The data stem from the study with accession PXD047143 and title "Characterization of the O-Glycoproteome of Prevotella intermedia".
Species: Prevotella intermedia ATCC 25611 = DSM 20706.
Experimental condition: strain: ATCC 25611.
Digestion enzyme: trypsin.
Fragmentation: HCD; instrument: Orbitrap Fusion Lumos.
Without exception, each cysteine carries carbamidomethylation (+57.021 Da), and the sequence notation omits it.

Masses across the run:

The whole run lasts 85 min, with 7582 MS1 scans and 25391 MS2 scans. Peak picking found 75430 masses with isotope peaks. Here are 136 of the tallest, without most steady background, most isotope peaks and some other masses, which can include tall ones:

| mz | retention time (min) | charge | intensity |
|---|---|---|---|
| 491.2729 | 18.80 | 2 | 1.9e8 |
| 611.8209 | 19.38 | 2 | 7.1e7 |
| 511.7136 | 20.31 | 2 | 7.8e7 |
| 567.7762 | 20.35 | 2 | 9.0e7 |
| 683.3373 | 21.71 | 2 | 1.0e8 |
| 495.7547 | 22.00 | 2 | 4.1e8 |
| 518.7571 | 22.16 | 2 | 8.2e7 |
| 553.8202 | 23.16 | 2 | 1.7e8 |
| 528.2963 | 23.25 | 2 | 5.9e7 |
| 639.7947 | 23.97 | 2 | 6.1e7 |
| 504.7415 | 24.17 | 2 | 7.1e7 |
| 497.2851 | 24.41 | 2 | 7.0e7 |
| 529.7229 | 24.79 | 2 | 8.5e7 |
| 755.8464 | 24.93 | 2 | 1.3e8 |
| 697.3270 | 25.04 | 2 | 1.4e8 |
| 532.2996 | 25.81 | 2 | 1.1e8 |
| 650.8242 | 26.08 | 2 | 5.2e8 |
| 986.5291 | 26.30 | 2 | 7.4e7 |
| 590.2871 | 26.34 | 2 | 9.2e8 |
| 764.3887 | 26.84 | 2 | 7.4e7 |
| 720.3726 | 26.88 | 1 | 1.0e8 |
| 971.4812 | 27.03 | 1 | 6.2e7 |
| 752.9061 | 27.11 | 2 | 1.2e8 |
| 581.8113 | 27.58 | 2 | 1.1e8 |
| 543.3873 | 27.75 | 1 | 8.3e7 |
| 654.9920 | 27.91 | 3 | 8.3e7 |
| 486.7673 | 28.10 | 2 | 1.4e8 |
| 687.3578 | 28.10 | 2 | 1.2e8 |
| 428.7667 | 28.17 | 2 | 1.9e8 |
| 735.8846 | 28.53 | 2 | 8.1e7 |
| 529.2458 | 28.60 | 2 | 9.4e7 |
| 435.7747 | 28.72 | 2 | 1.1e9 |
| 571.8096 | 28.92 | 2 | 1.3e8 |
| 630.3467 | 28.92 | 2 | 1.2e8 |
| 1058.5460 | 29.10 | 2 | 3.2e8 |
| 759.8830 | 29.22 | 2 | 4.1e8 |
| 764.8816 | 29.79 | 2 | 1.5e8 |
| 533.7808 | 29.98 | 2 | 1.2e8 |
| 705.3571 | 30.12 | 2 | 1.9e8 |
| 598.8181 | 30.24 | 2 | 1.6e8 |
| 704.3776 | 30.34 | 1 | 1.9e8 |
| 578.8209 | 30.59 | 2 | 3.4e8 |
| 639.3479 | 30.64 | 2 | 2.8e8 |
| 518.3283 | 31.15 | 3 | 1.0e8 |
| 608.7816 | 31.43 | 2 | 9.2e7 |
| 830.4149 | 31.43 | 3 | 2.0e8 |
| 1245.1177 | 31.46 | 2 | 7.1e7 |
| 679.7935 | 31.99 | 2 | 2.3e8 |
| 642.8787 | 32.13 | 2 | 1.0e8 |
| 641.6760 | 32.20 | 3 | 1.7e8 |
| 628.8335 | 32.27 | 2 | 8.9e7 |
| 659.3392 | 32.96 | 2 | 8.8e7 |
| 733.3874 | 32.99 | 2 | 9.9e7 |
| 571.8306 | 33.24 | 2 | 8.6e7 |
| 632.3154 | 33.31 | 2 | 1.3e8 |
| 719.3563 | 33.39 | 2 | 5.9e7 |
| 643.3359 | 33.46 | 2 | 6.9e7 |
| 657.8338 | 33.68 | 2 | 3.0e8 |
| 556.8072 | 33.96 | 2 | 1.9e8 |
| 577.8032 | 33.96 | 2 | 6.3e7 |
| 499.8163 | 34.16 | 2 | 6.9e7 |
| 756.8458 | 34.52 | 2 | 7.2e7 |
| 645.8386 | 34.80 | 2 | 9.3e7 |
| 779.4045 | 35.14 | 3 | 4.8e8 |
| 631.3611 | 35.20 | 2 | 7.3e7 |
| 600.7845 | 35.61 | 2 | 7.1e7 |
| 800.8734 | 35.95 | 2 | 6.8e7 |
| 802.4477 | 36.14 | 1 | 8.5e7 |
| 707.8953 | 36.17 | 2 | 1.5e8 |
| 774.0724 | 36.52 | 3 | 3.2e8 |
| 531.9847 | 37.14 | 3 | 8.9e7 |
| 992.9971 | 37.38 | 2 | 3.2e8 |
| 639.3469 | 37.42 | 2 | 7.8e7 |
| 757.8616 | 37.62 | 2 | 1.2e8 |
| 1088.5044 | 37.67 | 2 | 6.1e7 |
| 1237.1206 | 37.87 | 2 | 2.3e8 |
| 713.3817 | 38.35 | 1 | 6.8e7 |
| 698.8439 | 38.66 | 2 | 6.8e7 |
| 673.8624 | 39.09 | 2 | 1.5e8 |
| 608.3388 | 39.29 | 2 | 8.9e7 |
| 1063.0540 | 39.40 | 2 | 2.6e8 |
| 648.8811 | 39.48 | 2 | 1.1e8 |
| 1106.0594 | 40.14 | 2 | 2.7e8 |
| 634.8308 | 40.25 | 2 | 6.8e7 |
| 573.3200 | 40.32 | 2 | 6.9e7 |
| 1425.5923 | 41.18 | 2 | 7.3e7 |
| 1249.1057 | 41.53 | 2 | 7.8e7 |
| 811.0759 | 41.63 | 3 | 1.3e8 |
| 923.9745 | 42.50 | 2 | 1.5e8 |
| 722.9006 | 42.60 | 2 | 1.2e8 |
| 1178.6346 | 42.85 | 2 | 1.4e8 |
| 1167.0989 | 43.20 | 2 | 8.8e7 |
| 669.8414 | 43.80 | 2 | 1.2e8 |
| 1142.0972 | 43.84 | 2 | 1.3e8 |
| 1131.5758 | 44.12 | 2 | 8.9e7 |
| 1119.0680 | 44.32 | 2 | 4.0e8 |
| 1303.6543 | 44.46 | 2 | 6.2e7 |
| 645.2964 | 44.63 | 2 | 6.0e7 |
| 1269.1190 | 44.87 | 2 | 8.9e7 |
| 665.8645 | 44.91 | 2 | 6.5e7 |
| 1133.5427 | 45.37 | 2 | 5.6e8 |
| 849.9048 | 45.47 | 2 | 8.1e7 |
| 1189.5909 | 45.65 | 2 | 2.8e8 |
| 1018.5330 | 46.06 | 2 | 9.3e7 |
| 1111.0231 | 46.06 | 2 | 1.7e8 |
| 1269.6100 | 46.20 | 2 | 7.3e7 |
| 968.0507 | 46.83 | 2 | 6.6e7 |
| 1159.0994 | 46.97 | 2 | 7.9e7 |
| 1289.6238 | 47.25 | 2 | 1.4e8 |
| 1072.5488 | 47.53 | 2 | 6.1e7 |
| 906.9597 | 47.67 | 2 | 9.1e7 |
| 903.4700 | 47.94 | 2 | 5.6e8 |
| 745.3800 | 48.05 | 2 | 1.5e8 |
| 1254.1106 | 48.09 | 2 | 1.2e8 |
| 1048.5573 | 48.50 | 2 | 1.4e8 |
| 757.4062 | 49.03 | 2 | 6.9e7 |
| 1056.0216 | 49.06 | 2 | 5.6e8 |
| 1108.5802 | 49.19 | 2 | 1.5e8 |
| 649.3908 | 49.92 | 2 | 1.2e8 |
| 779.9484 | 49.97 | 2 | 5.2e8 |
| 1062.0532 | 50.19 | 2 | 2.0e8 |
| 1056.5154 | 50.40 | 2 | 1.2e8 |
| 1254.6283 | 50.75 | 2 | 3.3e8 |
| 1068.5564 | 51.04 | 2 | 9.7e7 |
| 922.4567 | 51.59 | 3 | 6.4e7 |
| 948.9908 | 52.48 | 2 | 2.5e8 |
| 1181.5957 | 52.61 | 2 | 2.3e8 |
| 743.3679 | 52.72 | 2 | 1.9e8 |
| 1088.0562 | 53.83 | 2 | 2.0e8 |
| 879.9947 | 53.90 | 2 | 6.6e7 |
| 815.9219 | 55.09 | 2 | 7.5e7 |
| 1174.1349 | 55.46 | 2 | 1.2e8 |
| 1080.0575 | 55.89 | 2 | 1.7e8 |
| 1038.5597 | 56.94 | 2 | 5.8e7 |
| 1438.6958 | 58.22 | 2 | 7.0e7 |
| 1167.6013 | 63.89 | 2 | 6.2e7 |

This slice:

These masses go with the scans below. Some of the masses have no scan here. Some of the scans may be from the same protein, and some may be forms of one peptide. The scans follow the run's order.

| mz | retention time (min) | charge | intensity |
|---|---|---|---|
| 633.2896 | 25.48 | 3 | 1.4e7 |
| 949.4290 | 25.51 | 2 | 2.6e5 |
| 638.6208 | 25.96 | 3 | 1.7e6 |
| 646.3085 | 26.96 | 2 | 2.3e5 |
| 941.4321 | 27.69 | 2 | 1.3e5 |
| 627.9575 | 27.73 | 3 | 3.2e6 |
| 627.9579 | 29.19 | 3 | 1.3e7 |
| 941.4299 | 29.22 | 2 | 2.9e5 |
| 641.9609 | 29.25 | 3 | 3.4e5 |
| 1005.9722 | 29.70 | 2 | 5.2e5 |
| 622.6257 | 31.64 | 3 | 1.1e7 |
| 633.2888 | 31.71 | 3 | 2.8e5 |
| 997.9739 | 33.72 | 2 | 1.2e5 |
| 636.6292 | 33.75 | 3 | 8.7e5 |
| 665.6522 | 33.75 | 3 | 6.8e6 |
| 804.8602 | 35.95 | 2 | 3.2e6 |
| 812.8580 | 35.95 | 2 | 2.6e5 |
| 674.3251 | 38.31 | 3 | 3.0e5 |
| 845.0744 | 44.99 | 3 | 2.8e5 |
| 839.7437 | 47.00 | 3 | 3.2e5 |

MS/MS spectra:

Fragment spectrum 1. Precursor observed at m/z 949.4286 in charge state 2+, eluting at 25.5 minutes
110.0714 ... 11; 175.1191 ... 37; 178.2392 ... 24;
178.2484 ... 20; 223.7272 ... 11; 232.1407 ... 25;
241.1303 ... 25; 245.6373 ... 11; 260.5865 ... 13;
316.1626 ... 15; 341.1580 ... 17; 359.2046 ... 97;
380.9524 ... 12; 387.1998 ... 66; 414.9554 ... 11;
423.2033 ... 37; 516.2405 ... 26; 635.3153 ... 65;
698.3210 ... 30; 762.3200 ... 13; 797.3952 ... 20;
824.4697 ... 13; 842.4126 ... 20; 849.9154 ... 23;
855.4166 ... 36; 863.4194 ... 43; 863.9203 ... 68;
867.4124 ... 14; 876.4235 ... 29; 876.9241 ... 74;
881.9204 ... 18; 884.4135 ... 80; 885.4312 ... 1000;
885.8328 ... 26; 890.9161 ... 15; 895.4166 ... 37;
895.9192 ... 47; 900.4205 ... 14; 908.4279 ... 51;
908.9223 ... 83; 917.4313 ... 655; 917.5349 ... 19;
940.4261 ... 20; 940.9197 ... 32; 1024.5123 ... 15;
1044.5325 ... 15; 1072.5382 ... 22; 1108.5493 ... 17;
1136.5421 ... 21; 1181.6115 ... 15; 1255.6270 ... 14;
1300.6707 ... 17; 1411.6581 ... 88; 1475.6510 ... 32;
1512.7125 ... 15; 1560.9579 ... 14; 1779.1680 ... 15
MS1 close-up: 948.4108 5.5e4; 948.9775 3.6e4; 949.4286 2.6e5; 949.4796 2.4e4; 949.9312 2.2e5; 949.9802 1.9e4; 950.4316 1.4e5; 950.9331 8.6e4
Peaks accounted for:
- y1 +R, 175.1191
- y3 +TM(+15.99), 423.2033
- y6 +HSD, 762.3200
- b3 +TRE, 387.1998
- b4 +E, 516.2405
- b9, 1136.5421
- b12 +HSD, 1475.6510
- y6-CH4SO, 698.3210
- y7-CH4SO, 797.3952
- y9-CH4SO, 1024.5123
- b2-NH3, 241.1303
- b9-CH4SO, 1072.5382
- b12-CH4SO, 1411.6581
- b13-CH4SO, 1512.7125
- a3, 359.2046
- a9, 1108.5493
- precursor-CH4SO++, 917.4313
- precursor-H2O++, 940.4261
- precursor-NH3++, 940.9197
- imm(H), 110.0714
Peptide: TREEFM(+15.99)NLVHSDTM(+15.99)R [good, 90%]
Protein: GTP cyclohydrolase 1 (folE, A0A1P8JLX4)

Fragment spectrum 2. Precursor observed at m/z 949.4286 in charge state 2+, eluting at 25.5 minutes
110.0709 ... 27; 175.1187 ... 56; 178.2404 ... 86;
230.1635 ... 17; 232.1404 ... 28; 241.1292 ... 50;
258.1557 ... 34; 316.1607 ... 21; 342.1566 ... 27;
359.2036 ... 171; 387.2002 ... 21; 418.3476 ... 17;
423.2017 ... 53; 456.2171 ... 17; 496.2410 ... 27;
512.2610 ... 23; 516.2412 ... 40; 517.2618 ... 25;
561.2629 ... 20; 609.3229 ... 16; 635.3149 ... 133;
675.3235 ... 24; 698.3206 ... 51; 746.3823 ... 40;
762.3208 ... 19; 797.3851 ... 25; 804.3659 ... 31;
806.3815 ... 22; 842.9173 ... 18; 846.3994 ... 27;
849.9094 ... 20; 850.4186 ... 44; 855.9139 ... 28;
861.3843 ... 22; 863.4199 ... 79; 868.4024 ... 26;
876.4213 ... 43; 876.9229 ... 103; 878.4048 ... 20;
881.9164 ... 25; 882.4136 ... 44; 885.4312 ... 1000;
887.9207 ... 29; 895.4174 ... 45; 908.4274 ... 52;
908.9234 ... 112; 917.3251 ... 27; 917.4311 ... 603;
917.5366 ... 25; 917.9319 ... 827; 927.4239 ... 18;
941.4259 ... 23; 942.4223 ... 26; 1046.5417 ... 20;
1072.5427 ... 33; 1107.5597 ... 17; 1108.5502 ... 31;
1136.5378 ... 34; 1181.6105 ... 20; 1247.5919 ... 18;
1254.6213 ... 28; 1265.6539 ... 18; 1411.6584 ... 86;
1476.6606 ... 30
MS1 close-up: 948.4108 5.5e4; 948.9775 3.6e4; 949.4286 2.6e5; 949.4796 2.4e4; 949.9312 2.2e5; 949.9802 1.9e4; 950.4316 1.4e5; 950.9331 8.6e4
Same precursor as scan 1 and at about the same time. The peaks in common include that scan's b3, b4, b9, y1, y3 and y6.
Peaks accounted for:
- y1 +R, 175.1187
- y3 +TM(+15.99), 423.2017
- y6 +HSD, 762.3208
- y7 +V, 861.3843
- b2 +TR, 258.1557
- b3 +E, 387.2002
- b4 +E, 516.2412
- b9, 1136.5378
- y5-CH4SO, 561.2629
- y6-CH4SO, 698.3206
- y7-CH4SO, 797.3851
- b2-NH3, 241.1292
- b9-CH4SO, 1072.5427
- b12-CH4SO, 1411.6584
- a2, 230.1635
- a3, 359.2036
- a9, 1108.5502
- precursor-CH4SO++, 917.4311
- imm(H), 110.0709
- precursor-CH4SO++ isotope, 917.9319
Peptide: TREEFM(+15.99)NLVHSDTM(+15.99)R [good, 90%]
Protein: GTP cyclohydrolase 1 (folE, A0A1P8JLX4)

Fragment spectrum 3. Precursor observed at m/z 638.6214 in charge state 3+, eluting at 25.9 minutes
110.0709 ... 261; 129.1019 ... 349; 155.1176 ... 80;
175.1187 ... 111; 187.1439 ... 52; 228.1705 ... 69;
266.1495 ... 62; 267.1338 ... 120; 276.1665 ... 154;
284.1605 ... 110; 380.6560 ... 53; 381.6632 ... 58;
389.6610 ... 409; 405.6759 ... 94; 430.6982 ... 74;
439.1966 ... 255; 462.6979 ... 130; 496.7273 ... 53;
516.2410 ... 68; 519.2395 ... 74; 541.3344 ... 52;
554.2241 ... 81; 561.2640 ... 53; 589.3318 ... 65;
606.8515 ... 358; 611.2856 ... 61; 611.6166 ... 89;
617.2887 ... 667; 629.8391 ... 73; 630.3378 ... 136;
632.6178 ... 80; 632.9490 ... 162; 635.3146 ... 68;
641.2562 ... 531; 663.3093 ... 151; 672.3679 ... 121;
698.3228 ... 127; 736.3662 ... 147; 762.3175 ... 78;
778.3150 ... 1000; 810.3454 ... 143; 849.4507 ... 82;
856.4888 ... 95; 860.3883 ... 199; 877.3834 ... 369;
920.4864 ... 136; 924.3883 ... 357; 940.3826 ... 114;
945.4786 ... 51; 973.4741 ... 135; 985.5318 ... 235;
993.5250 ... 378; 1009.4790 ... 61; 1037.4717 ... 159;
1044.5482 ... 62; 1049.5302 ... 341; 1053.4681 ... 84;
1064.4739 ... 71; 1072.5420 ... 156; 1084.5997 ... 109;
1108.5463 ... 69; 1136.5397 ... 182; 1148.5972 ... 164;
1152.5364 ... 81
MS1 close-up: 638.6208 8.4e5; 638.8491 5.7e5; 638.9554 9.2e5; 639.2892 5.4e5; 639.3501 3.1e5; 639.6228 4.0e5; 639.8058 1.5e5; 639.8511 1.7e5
Relative to scan 1, the neutral mass is about 16.00 Da heavier. Shared peaks include that scan's b4, b9 and y1. Moved by the same mass: that scan's y3 to 439.1966, y6 to 778.3150.
Peaks accounted for:
- y1 +R, 175.1187
- y3 +TM(+31.99), 439.1966
- y4 +D, 554.2241
- y5 +S, 641.2562
- y6 +H, 778.3150
- y6++, 389.6610
- y7 +V, 877.3834
- b4, 516.2410
- b5 +F, 663.3093
- b6 +M(+15.99), 810.3454
- b6++, 405.6759
- b7 +N, 924.3883
- b7++, 462.6979
- b8 +L, 1037.4717
- b8++, 519.2395
- b9 +V, 1136.5397
- y6-H2O++, 380.6560
- b7-CH4SO, 860.3883
- b8-CH4SO, 973.4741
- b9-CH4SO, 1072.5420
- a5, 635.3146
- a8, 1009.4790
- a9, 1108.5463
- precursor-CH4SO+++, 617.2887
- precursor-H2O+++, 632.6178
- precursor-NH3+++, 632.9490
- imm(H), 110.0709
Peptide: TREEFM(+15.99)NLVHSDTM(+31.99)R [good, 90%]
Protein: GTP cyclohydrolase 1 (folE, A0A1P8JLX4)

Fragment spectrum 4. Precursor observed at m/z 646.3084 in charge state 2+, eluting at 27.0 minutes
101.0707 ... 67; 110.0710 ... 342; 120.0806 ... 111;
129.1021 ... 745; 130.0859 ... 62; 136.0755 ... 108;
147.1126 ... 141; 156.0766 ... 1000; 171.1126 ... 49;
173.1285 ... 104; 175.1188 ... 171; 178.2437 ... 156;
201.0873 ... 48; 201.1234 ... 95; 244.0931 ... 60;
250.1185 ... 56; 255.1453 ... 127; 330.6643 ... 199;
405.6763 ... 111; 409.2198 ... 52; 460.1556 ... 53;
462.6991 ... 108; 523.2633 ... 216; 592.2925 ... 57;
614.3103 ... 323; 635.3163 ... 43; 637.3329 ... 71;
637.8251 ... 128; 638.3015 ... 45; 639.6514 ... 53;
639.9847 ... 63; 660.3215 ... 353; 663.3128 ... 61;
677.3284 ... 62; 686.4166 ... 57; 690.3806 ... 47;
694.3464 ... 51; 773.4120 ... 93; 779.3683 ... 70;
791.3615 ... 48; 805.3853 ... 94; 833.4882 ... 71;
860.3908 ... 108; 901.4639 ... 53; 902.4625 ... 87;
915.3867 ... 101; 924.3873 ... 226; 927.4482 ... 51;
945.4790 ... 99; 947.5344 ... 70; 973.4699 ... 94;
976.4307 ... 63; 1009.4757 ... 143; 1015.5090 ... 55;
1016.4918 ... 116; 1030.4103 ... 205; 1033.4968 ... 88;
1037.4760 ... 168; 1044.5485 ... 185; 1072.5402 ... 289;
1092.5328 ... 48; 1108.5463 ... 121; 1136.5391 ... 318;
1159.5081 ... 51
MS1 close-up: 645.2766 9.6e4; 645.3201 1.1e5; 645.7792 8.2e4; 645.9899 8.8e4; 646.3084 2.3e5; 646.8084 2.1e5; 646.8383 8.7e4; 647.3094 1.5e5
Compared with scan 2, this peptide measures about 606.24 Da lighter. Shared peaks include scan 2's b9. Moved by the same mass: scan 2's y6 to 156.0766 (y1 here), y7 to 255.1453 (y2 here).
Peaks accounted for:
- y1 +H, 156.0766
- y2 +V, 255.1453
- b5, 663.3128
- b6++ +M(+15.99), 405.6763
- b7 +N, 924.3873
- b7++, 462.6991
- b8 +L, 1037.4760
- b9 +V, 1136.5391
- b7-CH4SO, 860.3908
- b8-CH4SO, 973.4699
- b9-CH4SO, 1072.5402
- a5, 635.3163
- a8, 1009.4757
- a9, 1108.5463
- precursor-CH4SO++, 614.3103
- imm(H), 110.0710
- imm(F), 120.0806
Peptide: TREEFM(+15.99)NLVH [firm, 99%]
Protein: GTP cyclohydrolase 1 (folE, A0A1P8JLX4)

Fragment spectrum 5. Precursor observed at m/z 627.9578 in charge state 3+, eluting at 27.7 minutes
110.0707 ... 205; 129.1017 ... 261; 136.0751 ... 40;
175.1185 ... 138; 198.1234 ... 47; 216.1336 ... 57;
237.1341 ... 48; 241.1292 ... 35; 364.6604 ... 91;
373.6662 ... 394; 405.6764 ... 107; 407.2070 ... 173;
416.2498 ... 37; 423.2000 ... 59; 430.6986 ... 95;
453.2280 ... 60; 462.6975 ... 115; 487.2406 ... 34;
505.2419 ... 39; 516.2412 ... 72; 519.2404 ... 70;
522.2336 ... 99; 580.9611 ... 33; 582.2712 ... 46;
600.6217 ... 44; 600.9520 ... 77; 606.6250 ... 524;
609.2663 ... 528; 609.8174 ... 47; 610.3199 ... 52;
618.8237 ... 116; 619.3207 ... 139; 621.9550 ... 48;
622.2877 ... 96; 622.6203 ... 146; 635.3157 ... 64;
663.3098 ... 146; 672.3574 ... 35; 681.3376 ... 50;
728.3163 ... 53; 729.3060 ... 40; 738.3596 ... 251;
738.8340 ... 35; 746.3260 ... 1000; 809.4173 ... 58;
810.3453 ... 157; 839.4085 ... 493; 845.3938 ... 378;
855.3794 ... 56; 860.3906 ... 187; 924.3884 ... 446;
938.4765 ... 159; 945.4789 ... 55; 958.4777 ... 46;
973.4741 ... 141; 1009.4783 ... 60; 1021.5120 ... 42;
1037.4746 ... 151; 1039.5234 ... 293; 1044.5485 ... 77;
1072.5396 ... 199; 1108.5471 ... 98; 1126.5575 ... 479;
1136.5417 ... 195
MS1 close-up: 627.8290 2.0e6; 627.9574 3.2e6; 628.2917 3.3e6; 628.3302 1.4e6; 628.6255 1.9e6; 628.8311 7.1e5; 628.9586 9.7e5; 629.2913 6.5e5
Relative to scan 1, this peptide measures about 15.99 Da lighter. The peaks in common include scan 1's b4, b9 and y1. Moved by the same mass: that scan's y3 to 407.2070, y6 to 746.3260.
Peaks accounted for:
- y1 +R, 175.1185
- y3 +TM, 407.2070
- y4 +D, 522.2336
- y5 +S, 609.2663
- y6 +H, 746.3260
- y6++, 373.6662
- y7 +V, 845.3938
- y7++, 423.2000
- y8 +L, 958.4777
- b4, 516.2412
- b5 +F, 663.3098
- b6 +M(+15.99), 810.3453
- b6++, 405.6764
- b7 +N, 924.3884
- b7++, 462.6975
- b8 +L, 1037.4746
- b8++, 519.2404
- b9 +V, 1136.5417
- y6-H2O, 728.3163
- y6-NH3, 729.3060
- y6-H2O++, 364.6604
- b2-NH3, 241.1292
- b7-CH4SO, 860.3906
- b8-CH4SO, 973.4741
- b9-CH4SO, 1072.5396
- a5, 635.3157
- a8, 1009.4783
- a9, 1108.5471
- precursor-CH4SO+++, 606.6250
- precursor-H2O+++, 621.9550
- precursor-NH3+++, 622.2877
- VH internal, 237.1341
- imm(H), 110.0707
- precursor-NH3+++ isotope, 622.6203
Peptide: TREEFM(+15.99)NLVHSDTMR [firm, 99%]
Protein: GTP cyclohydrolase 1 (folE, A0A1P8JLX4)

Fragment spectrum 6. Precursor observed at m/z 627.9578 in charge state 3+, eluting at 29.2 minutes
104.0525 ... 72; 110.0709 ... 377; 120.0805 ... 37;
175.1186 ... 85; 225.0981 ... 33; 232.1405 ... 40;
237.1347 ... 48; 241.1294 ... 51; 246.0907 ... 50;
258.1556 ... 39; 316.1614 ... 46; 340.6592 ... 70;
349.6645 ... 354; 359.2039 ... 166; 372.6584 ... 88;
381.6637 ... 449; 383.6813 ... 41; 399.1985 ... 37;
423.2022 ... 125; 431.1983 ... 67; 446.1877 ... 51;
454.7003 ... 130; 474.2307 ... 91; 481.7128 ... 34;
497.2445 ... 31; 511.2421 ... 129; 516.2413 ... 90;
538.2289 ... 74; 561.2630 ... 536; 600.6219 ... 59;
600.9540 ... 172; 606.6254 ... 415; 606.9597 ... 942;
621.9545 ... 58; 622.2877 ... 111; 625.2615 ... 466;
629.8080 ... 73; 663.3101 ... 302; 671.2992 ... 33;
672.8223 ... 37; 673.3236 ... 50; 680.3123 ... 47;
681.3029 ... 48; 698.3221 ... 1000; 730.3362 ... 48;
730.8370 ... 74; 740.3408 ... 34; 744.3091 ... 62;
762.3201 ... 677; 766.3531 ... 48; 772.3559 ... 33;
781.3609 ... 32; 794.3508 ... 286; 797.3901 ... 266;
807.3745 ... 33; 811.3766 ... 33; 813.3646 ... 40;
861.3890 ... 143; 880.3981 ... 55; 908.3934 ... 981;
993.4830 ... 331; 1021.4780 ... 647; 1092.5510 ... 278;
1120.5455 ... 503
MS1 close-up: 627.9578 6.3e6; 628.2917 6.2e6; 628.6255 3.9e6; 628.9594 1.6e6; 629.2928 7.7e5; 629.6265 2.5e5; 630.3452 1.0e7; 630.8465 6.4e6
The same precursor as scan 5. A modification may sit on another residue here, which would move the fragments between the two sites. The peaks in common include that scan's b4, b5 and y1.
Peaks accounted for:
- y1 +R, 175.1186
- y3 +TM(+15.99), 423.2022
- y4 +D, 538.2289
- y5 +S, 625.2615
- y6 +H, 762.3201
- y6++, 381.6637
- y7 +V, 861.3890
- y7++, 431.1983
- b2 +TR, 258.1556
- b4 +EE, 516.2413
- b5 +F, 663.3101
- b6 +M, 794.3508
- b7 +N, 908.3934
- b7++, 454.7003
- b8 +L, 1021.4780
- b8++, 511.2421
- b9 +V, 1120.5455
- b11++ +HS, 672.8223
- b12++ +D, 730.3362
- y4-CH4SO, 474.2307
- y5-CH4SO, 561.2630
- y6-CH4SO, 698.3221
- y6-H2O, 744.3091
- y6-CH4SO++, 349.6645
- y6-H2O++, 372.6584
- y7-CH4SO, 797.3901
- y7-CH4SO++, 399.1985
- b2-NH3, 241.1294
- b7-NH3++, 446.1877
- a3, 359.2039
- a6, 766.3531
- a7, 880.3981
- a8, 993.4830
- a9, 1092.5510
- precursor-CH4SO+++, 606.6254
- precursor-H2O+++, 621.9545
- precursor-NH3+++, 622.2877
- HS internal, 225.0981
- VH internal, 237.1347
- MN internal, 246.0907
- imm(M), 104.0525
- imm(H), 110.0709
- imm(F), 120.0805
- b11++ isotope, 673.3236
- b12++ isotope, 730.8370
Peptide: TREEFMNLVHSDTM(+15.99)R [firm, 99%]
Protein: GTP cyclohydrolase 1 (folE, A0A1P8JLX4)

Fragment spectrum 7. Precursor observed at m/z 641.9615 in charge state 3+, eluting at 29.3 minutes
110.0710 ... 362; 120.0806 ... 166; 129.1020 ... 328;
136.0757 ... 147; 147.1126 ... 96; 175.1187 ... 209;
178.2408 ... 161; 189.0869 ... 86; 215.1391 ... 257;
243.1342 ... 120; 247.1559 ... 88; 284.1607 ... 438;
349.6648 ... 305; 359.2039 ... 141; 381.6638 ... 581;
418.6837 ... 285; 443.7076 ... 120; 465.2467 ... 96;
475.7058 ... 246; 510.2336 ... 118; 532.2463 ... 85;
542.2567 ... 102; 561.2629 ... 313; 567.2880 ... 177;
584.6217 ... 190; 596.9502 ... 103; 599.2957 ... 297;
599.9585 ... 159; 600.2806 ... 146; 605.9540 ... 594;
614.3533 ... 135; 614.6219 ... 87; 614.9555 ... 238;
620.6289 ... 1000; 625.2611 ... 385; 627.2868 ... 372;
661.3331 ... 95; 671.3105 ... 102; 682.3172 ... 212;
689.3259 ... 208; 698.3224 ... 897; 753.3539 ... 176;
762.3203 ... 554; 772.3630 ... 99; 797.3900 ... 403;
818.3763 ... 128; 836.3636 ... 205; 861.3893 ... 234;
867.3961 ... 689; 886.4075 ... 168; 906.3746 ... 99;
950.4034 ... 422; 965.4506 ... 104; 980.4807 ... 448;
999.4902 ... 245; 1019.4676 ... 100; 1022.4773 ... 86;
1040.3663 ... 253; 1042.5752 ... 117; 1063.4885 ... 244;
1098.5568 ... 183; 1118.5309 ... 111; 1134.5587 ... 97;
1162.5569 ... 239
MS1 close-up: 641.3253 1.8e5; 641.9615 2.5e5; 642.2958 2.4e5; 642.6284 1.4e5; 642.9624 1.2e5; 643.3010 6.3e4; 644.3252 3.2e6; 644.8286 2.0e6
Peaks accounted for: nothing assigned
Peptide: unassigned

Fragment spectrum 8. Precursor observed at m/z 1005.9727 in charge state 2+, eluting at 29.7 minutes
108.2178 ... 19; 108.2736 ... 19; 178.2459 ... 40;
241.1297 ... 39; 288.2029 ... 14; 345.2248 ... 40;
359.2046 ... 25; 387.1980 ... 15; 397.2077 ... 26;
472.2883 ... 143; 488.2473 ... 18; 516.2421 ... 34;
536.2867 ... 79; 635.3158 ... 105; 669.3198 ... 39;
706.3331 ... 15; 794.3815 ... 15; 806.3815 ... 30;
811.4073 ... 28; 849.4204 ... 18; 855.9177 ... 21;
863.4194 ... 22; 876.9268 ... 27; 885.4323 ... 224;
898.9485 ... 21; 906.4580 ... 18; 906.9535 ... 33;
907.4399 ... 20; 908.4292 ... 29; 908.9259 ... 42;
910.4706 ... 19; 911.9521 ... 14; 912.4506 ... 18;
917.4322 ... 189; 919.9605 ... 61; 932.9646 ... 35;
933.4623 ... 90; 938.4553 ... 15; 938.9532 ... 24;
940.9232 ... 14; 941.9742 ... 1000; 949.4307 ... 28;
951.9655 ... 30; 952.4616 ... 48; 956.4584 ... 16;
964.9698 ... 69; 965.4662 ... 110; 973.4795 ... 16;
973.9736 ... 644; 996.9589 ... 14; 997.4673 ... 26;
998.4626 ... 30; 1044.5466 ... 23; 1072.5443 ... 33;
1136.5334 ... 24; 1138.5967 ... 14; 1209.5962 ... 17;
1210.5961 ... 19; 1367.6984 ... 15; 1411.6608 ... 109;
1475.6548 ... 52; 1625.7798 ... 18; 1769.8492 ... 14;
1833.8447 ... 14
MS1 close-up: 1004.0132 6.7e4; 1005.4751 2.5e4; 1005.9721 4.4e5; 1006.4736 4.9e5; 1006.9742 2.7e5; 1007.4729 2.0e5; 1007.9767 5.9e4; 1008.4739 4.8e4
Relative to scan 1, the neutral mass is about 113.09 Da heavier. Shared peaks include that scan's b3, b4, b9 and b12. Shifted by that mass: scan 1's y1 to 288.2029 (y2 here), y3 to 536.2867 (y4 here).
Peaks accounted for:
- y2 +RI, 288.2029
- y4 +TM(+15.99), 536.2867
- b3 +TRE, 387.1980
- b4 +E, 516.2421
- b9, 1136.5334
- b12 +HSD, 1475.6548
- y4-CH4SO, 472.2883
- y7-CH4SO, 811.4073
- y8-CH4SO, 910.4706
- y8-H2O, 956.4584
- b2-NH3, 241.1297
- b8-CH4SO, 973.4795
- b9-CH4SO, 1072.5443
- b10-CH4SO, 1209.5962
- b12-CH4SO, 1411.6608
- a3, 359.2046
- a4, 488.2473
- precursor-CH4SO++, 973.9736
- precursor-H2O++, 996.9589
- precursor-NH3++, 997.4673
- b10-CH4SO isotope, 1210.5961
Peptide: TREEFM(+15.99)NLVHSDTM(+15.99)RI [good, 90%]
Protein: GTP cyclohydrolase 1 (folE, A0A1P8JLX4)

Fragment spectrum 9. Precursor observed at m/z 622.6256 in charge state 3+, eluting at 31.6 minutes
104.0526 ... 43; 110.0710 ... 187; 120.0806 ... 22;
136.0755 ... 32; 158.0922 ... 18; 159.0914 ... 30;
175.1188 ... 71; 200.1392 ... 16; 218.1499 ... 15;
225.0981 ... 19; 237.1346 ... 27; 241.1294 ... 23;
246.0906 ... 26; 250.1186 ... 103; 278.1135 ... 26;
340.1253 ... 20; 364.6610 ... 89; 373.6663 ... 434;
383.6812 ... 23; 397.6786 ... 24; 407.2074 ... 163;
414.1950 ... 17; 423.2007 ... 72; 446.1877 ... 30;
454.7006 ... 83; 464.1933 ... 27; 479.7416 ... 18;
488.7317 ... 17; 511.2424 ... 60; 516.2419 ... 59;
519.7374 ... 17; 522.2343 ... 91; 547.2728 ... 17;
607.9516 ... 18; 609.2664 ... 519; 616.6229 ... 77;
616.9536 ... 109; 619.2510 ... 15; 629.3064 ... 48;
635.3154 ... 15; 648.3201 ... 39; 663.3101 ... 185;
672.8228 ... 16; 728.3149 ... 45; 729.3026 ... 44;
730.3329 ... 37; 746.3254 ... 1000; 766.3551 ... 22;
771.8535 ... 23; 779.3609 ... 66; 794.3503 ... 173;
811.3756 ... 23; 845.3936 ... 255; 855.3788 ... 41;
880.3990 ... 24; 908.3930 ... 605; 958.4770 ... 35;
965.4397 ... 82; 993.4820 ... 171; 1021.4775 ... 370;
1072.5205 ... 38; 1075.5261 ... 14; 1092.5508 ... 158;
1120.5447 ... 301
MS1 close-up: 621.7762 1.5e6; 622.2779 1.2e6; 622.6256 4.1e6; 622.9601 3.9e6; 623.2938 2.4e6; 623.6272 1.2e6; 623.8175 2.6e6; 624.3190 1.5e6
Against scan 5, this peptide measures about 16.00 Da lighter. Recurring here: scan 5's y3, y4, y5, y6, y6++, y7, y7++ and y8. Shifted by that mass, divided by the ion's charge: scan 5's b6 to 794.3503, b6++ to 397.6786, b7 to 908.3930, b7++ to 454.7006, b8 to 1021.4775.
Peaks accounted for:
- y1 +R, 175.1188
- y3 +TM, 407.2074
- y4 +D, 522.2343
- y5 +S, 609.2664
- y6 +H, 746.3254
- y6++, 373.6663
- y7 +V, 845.3936
- y7++, 423.2007
- y8 +L, 958.4770
- y8++, 479.7416
- y9 +N, 1072.5205
- b4, 516.2419
- b5 +F, 663.3101
- b6 +M, 794.3503
- b6++, 397.6786
- b7 +N, 908.3930
- b7++, 454.7006
- b8 +L, 1021.4775
- b8++, 511.2424
- b9 +V, 1120.5447
- b10++ +H, 629.3064
- b11++ +S, 672.8228
- b12++ +D, 730.3329
- y1-NH3, 158.0922
- y6-H2O, 728.3149
- y6-NH3, 729.3026
- y6-H2O++, 364.6610
- y7-H2O++, 414.1950
- b2-NH3, 241.1294
- b7-NH3++, 446.1877
- b13-H2O++, 771.8535
- a5, 635.3154
- a6, 766.3551
- a7, 880.3990
- a8, 993.4820
- a9, 1092.5508
- precursor-H2O+++, 616.6229
- precursor-NH3+++, 616.9536
- HS internal, 225.0981
- VH internal, 237.1346
- MN internal, 246.0906
- HSD internal, 340.1253
- imm(M), 104.0526
- imm(H), 110.0710
- imm(F), 120.0806
Peptide: TREEFMNLVHSDTMR [firm, 99%]
Protein: GTP cyclohydrolase 1 (folE, A0A1P8JLX4)
Probable second peptide in the scan: NYWMTAEEAK, 2+, precursor 621.78. Ions: y2 218.1499, b2 278.1135, b3 464.1933, y5 547.2728, y6 648.3201, y7 779.3609, y8 965.4397

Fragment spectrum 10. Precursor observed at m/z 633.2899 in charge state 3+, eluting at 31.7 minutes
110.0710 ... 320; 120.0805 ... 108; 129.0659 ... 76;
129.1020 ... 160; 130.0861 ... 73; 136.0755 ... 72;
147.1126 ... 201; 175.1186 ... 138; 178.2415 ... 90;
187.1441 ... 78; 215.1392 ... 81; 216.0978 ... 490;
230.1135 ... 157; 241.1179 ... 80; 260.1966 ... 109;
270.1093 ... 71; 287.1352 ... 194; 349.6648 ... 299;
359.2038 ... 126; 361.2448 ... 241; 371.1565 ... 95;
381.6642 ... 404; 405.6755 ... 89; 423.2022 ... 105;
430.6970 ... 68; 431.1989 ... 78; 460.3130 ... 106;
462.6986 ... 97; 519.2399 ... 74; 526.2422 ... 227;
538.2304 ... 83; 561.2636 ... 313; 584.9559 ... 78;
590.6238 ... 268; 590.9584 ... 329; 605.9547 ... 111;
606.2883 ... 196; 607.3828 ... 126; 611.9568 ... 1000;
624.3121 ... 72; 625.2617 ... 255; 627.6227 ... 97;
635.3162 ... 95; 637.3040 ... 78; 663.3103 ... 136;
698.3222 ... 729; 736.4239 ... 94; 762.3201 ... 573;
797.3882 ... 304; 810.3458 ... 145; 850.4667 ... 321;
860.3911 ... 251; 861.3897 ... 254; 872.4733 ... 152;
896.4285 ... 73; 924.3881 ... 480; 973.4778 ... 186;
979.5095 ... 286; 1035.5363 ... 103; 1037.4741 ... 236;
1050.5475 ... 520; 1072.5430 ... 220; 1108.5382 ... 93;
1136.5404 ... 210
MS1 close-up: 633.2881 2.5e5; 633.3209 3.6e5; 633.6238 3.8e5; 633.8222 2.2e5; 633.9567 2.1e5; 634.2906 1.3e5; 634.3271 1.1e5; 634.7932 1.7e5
Same neutral mass as scan 1, at another charge, but 6 min later. Shared peaks include scan 1's b9, y1, y3 and y6.
Peaks accounted for:
- y1 +R, 175.1186
- y3 +TM(+15.99), 423.2022
- y4 +D, 538.2304
- y5 +S, 625.2617
- y6 +H, 762.3201
- y6++, 381.6642
- y7 +V, 861.3897
- y7++, 431.1989
- b5, 663.3103
- b6 +M(+15.99), 810.3458
- b6++, 405.6755
- b7 +N, 924.3881
- b7++, 462.6986
- b8 +L, 1037.4741
- b8++, 519.2399
- b9 +V, 1136.5404
- b10++ +H, 637.3040
- y5-CH4SO, 561.2636
- y6-CH4SO, 698.3222
- y6-CH4SO++, 349.6648
- y7-CH4SO, 797.3882
- b7-CH4SO, 860.3911
- b8-CH4SO, 973.4778
- b9-CH4SO, 1072.5430
- a3, 359.2038
- a5, 635.3162
- precursor-CH4SO+++, 611.9568
- imm(H), 110.0710
- imm(F), 120.0805
Peptide: TREEFM(+15.99)NLVHSDTM(+15.99)R [firm, 99%]
Protein: GTP cyclohydrolase 1 (folE, A0A1P8JLX4)
Probable second peptide in the scan: TNAENEFVTIK, 2+, precursor 633.32. Ions: y1 147.1126, b2 216.0978, y2 260.1966, b3 287.1352, y3 361.2448, y4 460.3130, y5 607.3828, y6 736.4239, y7 850.4667, y8 979.5095, y9 1050.5475

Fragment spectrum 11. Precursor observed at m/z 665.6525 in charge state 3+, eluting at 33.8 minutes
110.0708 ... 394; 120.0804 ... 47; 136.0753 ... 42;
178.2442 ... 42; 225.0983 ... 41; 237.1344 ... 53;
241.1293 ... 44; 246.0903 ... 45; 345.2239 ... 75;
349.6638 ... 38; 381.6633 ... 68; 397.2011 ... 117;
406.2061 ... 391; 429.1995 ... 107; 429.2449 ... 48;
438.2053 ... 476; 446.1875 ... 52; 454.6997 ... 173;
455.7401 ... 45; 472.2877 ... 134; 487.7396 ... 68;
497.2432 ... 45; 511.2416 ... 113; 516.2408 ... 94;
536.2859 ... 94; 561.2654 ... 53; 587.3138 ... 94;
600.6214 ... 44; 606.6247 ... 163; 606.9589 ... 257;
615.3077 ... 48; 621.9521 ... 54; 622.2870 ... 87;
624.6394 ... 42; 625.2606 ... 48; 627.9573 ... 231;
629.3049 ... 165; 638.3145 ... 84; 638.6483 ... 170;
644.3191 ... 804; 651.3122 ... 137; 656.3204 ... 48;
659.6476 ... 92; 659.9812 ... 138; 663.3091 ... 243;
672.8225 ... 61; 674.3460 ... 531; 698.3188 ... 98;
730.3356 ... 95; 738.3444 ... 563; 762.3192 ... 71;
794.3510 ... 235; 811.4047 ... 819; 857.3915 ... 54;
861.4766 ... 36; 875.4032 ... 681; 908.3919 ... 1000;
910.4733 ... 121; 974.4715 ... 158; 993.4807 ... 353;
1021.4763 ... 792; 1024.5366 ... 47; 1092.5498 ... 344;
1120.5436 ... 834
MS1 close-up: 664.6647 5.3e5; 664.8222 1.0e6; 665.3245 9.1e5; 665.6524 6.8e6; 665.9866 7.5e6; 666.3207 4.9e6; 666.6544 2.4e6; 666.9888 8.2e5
Compared with scan 8, this peptide measures about 16.00 Da lighter. Recurring here: scan 8's b4 and y4. Moved by the same mass: that scan's b9 to 1120.5436.
Peaks accounted for:
- y4, 536.2859
- y5 +D, 651.3122
- y6 +S, 738.3444
- y7 +H, 875.4032
- y7++, 438.2053
- y8 +V, 974.4715
- y8++, 487.7396
- b4, 516.2408
- b5 +F, 663.3091
- b6 +M, 794.3510
- b7 +N, 908.3919
- b7++, 454.6997
- b8 +L, 1021.4763
- b8++, 511.2416
- b9 +V, 1120.5436
- b10++ +H, 629.3049
- b11++ +S, 672.8225
- b12++ +D, 730.3356
- y4-CH4SO, 472.2877
- y5-CH4SO, 587.3138
- y6-CH4SO, 674.3460
- y7-CH4SO, 811.4047
- y7-H2O, 857.3915
- y7-CH4SO++, 406.2061
- y7-H2O++, 429.1995
- y8-CH4SO, 910.4733
- y8-CH4SO++, 455.7401
- b2-NH3, 241.1293
- b7-NH3++, 446.1875
- a8, 993.4807
- a9, 1092.5498
- precursor-CH4SO+++, 644.3191
- precursor-H2O+++, 659.6476
- precursor-NH3+++, 659.9812
- HS internal, 225.0983
- VH internal, 237.1344
- MN internal, 246.0903
- imm(H), 110.0708
- imm(F), 120.0804
Peptide: TREEFMNLVHSDTM(+15.99)RI [firm, 99%]
Protein: GTP cyclohydrolase 1 (folE, A0A1P8JLX4)

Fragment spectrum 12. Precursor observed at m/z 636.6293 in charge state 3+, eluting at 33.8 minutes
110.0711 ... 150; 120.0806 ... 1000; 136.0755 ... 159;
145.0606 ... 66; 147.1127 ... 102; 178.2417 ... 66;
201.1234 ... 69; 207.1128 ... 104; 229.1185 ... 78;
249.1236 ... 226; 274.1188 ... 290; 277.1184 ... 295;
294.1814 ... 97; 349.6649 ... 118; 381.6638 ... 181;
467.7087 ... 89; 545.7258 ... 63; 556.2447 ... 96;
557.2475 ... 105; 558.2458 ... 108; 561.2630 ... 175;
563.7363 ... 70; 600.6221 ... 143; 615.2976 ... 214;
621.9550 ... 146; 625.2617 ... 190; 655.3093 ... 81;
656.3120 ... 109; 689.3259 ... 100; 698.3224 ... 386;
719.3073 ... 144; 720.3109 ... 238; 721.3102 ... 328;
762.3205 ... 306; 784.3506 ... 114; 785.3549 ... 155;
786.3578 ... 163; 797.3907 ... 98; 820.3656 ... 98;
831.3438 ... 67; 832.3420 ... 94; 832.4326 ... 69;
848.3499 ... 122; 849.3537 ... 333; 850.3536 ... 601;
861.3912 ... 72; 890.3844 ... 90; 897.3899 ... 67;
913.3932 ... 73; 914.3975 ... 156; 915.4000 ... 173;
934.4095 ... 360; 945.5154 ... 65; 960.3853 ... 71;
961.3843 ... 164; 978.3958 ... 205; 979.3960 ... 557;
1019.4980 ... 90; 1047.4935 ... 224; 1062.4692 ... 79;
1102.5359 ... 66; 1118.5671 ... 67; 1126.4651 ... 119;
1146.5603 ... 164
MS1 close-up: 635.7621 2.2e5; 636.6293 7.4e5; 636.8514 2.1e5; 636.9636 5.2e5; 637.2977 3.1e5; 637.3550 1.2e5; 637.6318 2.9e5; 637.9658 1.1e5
Peaks accounted for:
- y5, 625.2617
- y6 +H, 762.3205
- y6++, 381.6638
- y7 +V, 861.3912
- b3++ +(+26.02)-TRE, 207.1128
- b5 +EF, 689.3259
- b6 +M, 820.3656
- b7 +N, 934.4095
- b7++, 467.7087
- b8 +L, 1047.4935
- b9 +V, 1146.5603
- y5-CH4SO, 561.2630
- y6-CH4SO, 698.3224
- y6-CH4SO++, 349.6649
- y7-CH4SO, 797.3907
- b13-NH3++, 785.3549
- a8, 1019.4980
- a9, 1118.5671
- precursor-CH4SO+++, 615.2976
- imm(H), 110.0711
- imm(F), 120.0806
Peptide: (+26.02)-TREEFMNLVHSDTM(+15.99)R [speculative, 35%] / something unlisted [fair, 65%]
Protein: GTP cyclohydrolase 1 (folE, A0A1P8JLX4), if the peptide is right

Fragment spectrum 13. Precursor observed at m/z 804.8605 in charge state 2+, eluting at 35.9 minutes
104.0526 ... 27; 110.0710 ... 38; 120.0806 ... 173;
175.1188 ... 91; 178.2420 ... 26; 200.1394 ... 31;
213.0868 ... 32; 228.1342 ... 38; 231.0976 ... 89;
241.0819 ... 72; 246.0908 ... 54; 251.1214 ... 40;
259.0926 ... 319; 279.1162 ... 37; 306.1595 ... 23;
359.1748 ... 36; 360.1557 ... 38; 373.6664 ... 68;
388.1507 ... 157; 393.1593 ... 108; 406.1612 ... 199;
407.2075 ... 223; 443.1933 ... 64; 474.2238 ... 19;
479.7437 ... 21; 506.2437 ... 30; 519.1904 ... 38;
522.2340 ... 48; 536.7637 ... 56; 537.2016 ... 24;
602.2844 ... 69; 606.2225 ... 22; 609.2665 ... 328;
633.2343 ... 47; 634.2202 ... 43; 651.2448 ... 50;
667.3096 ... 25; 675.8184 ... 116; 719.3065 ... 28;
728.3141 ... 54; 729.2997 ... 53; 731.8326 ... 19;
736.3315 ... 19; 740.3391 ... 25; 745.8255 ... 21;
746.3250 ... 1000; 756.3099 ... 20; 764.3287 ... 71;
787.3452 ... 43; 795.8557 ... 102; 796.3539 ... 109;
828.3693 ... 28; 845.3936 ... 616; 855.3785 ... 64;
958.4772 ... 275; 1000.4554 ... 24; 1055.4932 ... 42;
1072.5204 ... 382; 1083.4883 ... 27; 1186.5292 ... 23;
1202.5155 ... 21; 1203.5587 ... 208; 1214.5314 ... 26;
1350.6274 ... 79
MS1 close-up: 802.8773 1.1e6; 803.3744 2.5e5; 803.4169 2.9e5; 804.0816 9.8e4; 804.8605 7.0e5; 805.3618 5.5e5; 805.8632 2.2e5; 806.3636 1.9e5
Against scan 9, this peptide measures about 257.15 Da lighter. The peaks in common include scan 9's y4, y5, y6, y6++, y7, y8, y8++ and y9. Shifted by that mass: scan 9's b4 to 259.0926 (b2 here), b5 to 406.1612 (b3 here), b6 to 537.2016 (b4 here), b7 to 651.2448 (b5 here), b8 to 764.3287 (b6 here).
Peaks accounted for:
- y1 +R, 175.1188
- y2 +M, 306.1595
- y3 +T, 407.2075
- y4 +D, 522.2340
- y5 +S, 609.2665
- y6 +H, 746.3250
- y6++, 373.6664
- y7 +V, 845.3936
- y8 +L, 958.4772
- y8++, 479.7437
- y9 +N, 1072.5204
- y9++, 536.7637
- y10 +M, 1203.5587
- y10++, 602.2844
- y11 +F, 1350.6274
- y11++, 675.8184
- y12++ +E, 740.3391
- b2 +EE, 259.0926
- b3 +F, 406.1612
- b4 +M, 537.2016
- b5 +N, 651.2448
- b6 +L, 764.3287
- b8 +VH, 1000.4554
- b10 +SD, 1202.5155
- y6-H2O, 728.3141
- y6-NH3, 729.2997
- y7-NH3, 828.3693
- y9-NH3, 1055.4932
- y10-NH3, 1186.5292
- y11-NH3++, 667.3096
- y12-NH3++, 731.8326
- b2-H2O, 241.0819
- b3-H2O, 388.1507
- b4-H2O, 519.1904
- b5-H2O, 633.2343
- b5-NH3, 634.2202
- a2, 231.0976
- a6, 736.3315
- precursor-H2O++, 795.8557
- precursor-NH3++, 796.3539
- NL-CO internal, 200.1394
- NL internal, 228.1342
- MN internal, 246.0908
- FM-CO internal, 251.1214
- FM internal, 279.1162
- MNL internal, 359.1748
- FMN internal, 393.1593
- FMNL internal, 506.2437
- imm(M), 104.0526
- imm(H), 110.0710
- imm(F), 120.0806
Peptide: EEFMNLVHSDTMR [firm, 99%]
Protein: GTP cyclohydrolase 1 (folE, A0A1P8JLX4)

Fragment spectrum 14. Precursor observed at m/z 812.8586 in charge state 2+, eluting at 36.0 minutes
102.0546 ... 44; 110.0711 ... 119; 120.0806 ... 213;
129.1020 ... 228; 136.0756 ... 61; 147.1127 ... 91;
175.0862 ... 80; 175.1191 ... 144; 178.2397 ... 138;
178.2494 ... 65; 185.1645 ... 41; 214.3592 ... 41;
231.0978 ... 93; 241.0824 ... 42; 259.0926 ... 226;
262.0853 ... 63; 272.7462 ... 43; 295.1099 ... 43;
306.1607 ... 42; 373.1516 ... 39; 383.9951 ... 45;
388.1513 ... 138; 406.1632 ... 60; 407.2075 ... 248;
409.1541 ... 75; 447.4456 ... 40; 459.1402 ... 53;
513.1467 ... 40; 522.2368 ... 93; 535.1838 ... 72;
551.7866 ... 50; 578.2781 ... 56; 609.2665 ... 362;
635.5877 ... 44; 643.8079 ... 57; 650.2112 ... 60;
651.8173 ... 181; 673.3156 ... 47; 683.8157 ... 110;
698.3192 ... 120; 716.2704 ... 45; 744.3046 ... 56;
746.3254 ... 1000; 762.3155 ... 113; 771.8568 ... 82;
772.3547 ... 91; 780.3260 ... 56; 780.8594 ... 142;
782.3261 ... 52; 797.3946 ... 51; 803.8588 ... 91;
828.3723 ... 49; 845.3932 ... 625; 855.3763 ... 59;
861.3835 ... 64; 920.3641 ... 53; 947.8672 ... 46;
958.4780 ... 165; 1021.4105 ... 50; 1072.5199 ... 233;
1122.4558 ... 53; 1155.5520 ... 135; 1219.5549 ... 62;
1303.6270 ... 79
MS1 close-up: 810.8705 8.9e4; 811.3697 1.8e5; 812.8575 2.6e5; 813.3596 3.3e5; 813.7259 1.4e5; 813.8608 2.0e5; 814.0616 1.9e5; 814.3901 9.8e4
Compared with scan 13, this peptide measures about 16.00 Da heavier. Shared peaks include scan 13's y2, y3, y4, y5, y6, y7, y8 and y9. Moved by the same mass, divided by the ion's charge: that scan's b6 to 780.3260, y10 to 1219.5549, y11++ to 683.8157.
Peaks accounted for:
- y1 +R, 175.1191
- y2 +M, 306.1607
- y3 +T, 407.2075
- y4 +D, 522.2368
- y5 +S, 609.2665
- y6 +H, 746.3254
- y7 +V, 845.3932
- y8 +L, 958.4780
- y9 +N, 1072.5199
- y10 +M(+15.99), 1219.5549
- y11++ +F, 683.8157
- b2 +EE, 259.0926
- b3 +F, 406.1632
- b6 +M(+15.99)NL, 780.3260
- y7-NH3, 828.3723
- y10-CH4SO, 1155.5520
- y11-CH4SO++, 651.8173
- b2-H2O, 241.0824
- b3-H2O, 388.1513
- b4-H2O, 535.1838
- b5-NH3, 650.2112
- b6-H2O, 762.3155
- b7-H2O, 861.3835
- a1, 102.0546
- a2, 231.0978
- precursor-CH4SO++, 780.8594
- precursor-H2O++, 803.8588
- M(+15.99)N internal, 262.0853
- FM(+15.99) internal, 295.1099
- FM(+15.99)N internal, 409.1541
- imm(H), 110.0711
- imm(F), 120.0806
Peptide: EEFM(+15.99)NLVHSDTMR [firm, 99%]
Protein: GTP cyclohydrolase 1 (folE, A0A1P8JLX4)

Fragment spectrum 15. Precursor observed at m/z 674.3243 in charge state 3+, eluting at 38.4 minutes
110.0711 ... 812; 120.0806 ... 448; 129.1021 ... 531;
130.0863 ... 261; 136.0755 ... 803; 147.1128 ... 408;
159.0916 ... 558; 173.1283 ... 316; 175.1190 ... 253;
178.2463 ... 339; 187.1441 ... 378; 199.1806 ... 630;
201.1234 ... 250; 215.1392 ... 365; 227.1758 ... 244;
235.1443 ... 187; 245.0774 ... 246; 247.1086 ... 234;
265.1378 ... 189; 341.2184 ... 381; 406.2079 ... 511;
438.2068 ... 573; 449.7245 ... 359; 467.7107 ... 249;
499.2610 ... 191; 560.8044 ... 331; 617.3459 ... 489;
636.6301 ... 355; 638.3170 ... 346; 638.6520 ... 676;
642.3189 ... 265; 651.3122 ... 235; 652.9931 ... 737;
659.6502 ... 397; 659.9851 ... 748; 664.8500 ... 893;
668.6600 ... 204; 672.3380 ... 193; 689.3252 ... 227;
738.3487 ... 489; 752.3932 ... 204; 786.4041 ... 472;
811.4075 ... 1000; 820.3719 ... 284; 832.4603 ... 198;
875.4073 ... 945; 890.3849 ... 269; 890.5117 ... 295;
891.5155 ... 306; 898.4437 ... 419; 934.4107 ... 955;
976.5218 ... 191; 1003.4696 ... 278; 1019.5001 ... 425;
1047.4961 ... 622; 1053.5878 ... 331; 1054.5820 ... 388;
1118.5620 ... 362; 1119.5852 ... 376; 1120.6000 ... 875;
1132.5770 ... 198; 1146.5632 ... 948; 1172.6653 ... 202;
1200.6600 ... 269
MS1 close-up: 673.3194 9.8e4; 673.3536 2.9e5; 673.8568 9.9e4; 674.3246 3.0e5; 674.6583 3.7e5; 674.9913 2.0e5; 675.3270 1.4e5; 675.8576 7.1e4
Peaks accounted for: nothing assigned
Peptide: none found

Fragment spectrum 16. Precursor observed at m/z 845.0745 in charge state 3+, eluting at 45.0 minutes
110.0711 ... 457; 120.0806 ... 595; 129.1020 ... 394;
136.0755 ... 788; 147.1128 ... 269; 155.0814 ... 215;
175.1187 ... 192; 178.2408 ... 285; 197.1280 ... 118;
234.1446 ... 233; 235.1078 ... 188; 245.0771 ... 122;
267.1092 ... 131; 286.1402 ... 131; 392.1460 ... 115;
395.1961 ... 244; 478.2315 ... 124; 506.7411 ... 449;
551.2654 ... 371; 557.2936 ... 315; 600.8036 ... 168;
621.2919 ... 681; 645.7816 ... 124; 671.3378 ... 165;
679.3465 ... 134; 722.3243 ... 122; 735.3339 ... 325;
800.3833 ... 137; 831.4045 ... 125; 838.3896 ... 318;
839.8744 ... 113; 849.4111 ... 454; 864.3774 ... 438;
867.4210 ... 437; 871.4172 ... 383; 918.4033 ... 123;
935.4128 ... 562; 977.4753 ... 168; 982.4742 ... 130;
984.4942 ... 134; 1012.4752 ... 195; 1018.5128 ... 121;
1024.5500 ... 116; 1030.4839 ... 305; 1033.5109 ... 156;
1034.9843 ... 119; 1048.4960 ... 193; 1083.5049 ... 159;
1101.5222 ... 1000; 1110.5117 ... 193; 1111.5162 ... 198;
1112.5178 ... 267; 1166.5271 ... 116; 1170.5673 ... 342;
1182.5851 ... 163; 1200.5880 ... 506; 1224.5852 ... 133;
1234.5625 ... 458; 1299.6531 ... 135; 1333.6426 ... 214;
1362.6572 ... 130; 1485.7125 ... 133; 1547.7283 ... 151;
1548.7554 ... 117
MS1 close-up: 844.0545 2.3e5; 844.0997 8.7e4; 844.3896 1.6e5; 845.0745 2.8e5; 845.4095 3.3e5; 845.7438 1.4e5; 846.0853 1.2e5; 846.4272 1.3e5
Peaks accounted for:
- y1 +K, 147.1128
- y3 +TM(+15.99), 395.1961
- y5 +PE, 621.2919
- y6 +N, 735.3339
- y7 +E, 864.3774
- y8 +A, 935.4128
- y9 +I, 1048.4960
- y11 +GE, 1234.5625
- y12 +V, 1333.6426
- b2 +EH, 267.1092
- b8, 867.4210
- b9 +Y, 1030.4839
- b10 +A, 1101.5222
- b10++, 551.2654
- b11 +V, 1200.5880
- b11++, 600.8036
- b12 +V, 1299.6531
- b14 +GE, 1485.7125
- y1-H2O, 129.1020
- y5-CH4SO, 557.2936
- y6-CH4SO, 671.3378
- y7-CH4SO, 800.3833
- y8-CH4SO, 871.4172
- y9-CH4SO, 984.4942
- y11-CH4SO, 1170.5673
- b8-H2O, 849.4111
- b9-H2O, 1012.4752
- b9-H2O++, 506.7411
- b10-H2O, 1083.5049
- b11-H2O, 1182.5851
- YA internal, 235.1078
- VGE internal, 286.1402
- imm(H), 110.0711
- imm(Y), 136.0755
Peptide: EHIDLTGTYAVVGEIAENPETM(+15.99)K [firm, 99%]
Protein: Osmotically inducible protein C (CTM50_02405, A0A2D3NL91)

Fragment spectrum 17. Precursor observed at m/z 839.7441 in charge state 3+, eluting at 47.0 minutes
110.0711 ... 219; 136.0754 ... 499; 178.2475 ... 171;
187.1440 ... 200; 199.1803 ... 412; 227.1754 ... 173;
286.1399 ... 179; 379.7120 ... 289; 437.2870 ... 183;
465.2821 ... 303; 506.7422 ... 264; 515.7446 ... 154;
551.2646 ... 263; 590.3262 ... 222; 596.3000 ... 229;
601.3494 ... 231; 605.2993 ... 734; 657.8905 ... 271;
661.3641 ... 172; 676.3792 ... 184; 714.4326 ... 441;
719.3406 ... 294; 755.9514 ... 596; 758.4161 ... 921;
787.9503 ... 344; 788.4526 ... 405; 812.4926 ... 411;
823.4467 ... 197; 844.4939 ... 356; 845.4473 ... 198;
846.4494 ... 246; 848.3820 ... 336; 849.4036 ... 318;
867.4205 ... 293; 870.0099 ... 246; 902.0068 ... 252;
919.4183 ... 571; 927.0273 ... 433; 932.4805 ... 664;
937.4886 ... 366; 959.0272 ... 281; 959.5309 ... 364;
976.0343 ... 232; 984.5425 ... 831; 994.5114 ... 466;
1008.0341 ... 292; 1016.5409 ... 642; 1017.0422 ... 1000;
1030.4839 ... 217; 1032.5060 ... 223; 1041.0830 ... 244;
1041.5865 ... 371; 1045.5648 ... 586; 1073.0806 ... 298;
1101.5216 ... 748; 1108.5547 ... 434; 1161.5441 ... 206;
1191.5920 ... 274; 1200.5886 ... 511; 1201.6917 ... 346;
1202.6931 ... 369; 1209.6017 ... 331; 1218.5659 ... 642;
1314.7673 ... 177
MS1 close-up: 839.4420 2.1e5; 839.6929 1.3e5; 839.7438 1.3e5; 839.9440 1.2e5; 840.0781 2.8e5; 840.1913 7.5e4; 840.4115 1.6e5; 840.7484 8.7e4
Compared with scan 16, the neutral mass is about 15.99 Da lighter. Shared peaks include that scan's b8, b9, b10, b10++ and b11. Moved by the same mass: scan 16's y5 to 605.2993, y6 to 719.3406, y7 to 848.3820, y8 to 919.4183, y9 to 1032.5060.
Peaks accounted for:
- y5, 605.2993
- y6 +N, 719.3406
- y7 +E, 848.3820
- y8 +A, 919.4183
- y9 +I, 1032.5060
- y10 +E, 1161.5441
- y11 +G, 1218.5659
- b8, 867.4205
- b9 +Y, 1030.4839
- b9++, 515.7446
- b10 +A, 1101.5216
- b10++, 551.2646
- b11 +V, 1200.5886
- b8-H2O, 849.4036
- b9-H2O++, 506.7422
- VGE internal, 286.1399
- imm(H), 110.0711
- imm(Y), 136.0754
Peptide: EHIDLTGTYAVVGEIAENPETMK [firm, 99%]
Protein: Osmotically inducible protein C (CTM50_02405, A0A2D3NL91)

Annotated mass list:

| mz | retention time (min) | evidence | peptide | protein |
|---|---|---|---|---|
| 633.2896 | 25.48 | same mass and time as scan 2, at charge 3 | TREEFM(+15.99)NLVHSDTM(+15.99)R | folE |
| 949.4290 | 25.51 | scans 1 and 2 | TREEFM(+15.99)NLVHSDTM(+15.99)R | folE |
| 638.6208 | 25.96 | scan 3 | TREEFM(+15.99)NLVHSDTM(+31.99)R | folE |
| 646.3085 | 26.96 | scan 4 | TREEFM(+15.99)NLVH | folE |
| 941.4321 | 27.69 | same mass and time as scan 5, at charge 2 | TREEFM(+15.99)NLVHSDTMR | folE |
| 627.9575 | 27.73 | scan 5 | TREEFM(+15.99)NLVHSDTMR | folE |
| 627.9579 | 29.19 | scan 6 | TREEFMNLVHSDTM(+15.99)R | folE |
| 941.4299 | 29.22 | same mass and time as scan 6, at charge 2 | TREEFMNLVHSDTM(+15.99)R | folE |
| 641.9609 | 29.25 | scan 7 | unlabelled | - |
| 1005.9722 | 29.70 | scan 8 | TREEFM(+15.99)NLVHSDTM(+15.99)RI | folE |
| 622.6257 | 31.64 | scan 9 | TREEFMNLVHSDTMR | folE |
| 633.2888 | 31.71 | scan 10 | TREEFM(+15.99)NLVHSDTM(+15.99)R | folE |
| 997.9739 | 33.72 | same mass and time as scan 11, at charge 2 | TREEFMNLVHSDTM(+15.99)RI | folE |
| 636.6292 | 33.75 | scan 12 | (+26.02)-TREEFMNLVHSDTM(+15.99)R (only a guess) | folE, if the peptide is right |
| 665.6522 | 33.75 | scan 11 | TREEFMNLVHSDTM(+15.99)RI | folE |
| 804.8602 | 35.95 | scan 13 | EEFMNLVHSDTMR | folE |
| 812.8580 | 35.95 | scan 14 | EEFM(+15.99)NLVHSDTMR | folE |
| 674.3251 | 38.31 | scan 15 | unlabelled | - |
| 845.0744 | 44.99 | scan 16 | EHIDLTGTYAVVGEIAENPETM(+15.99)K | Osmotically inducible protein C (A0A2D3NL91) |
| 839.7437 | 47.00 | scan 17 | EHIDLTGTYAVVGEIAENPETMK | Osmotically inducible protein C (A0A2D3NL91) |

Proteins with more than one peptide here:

- Scans 1, 2, 3, 4, 5, 6, 8, 9, 10, 11, 13 and 14: 4 peptides of GTP cyclohydrolase 1 (folE, A0A1P8JLX4). These scans cover residues 182-197 of its 197 residues. Scan 12 may belong here too.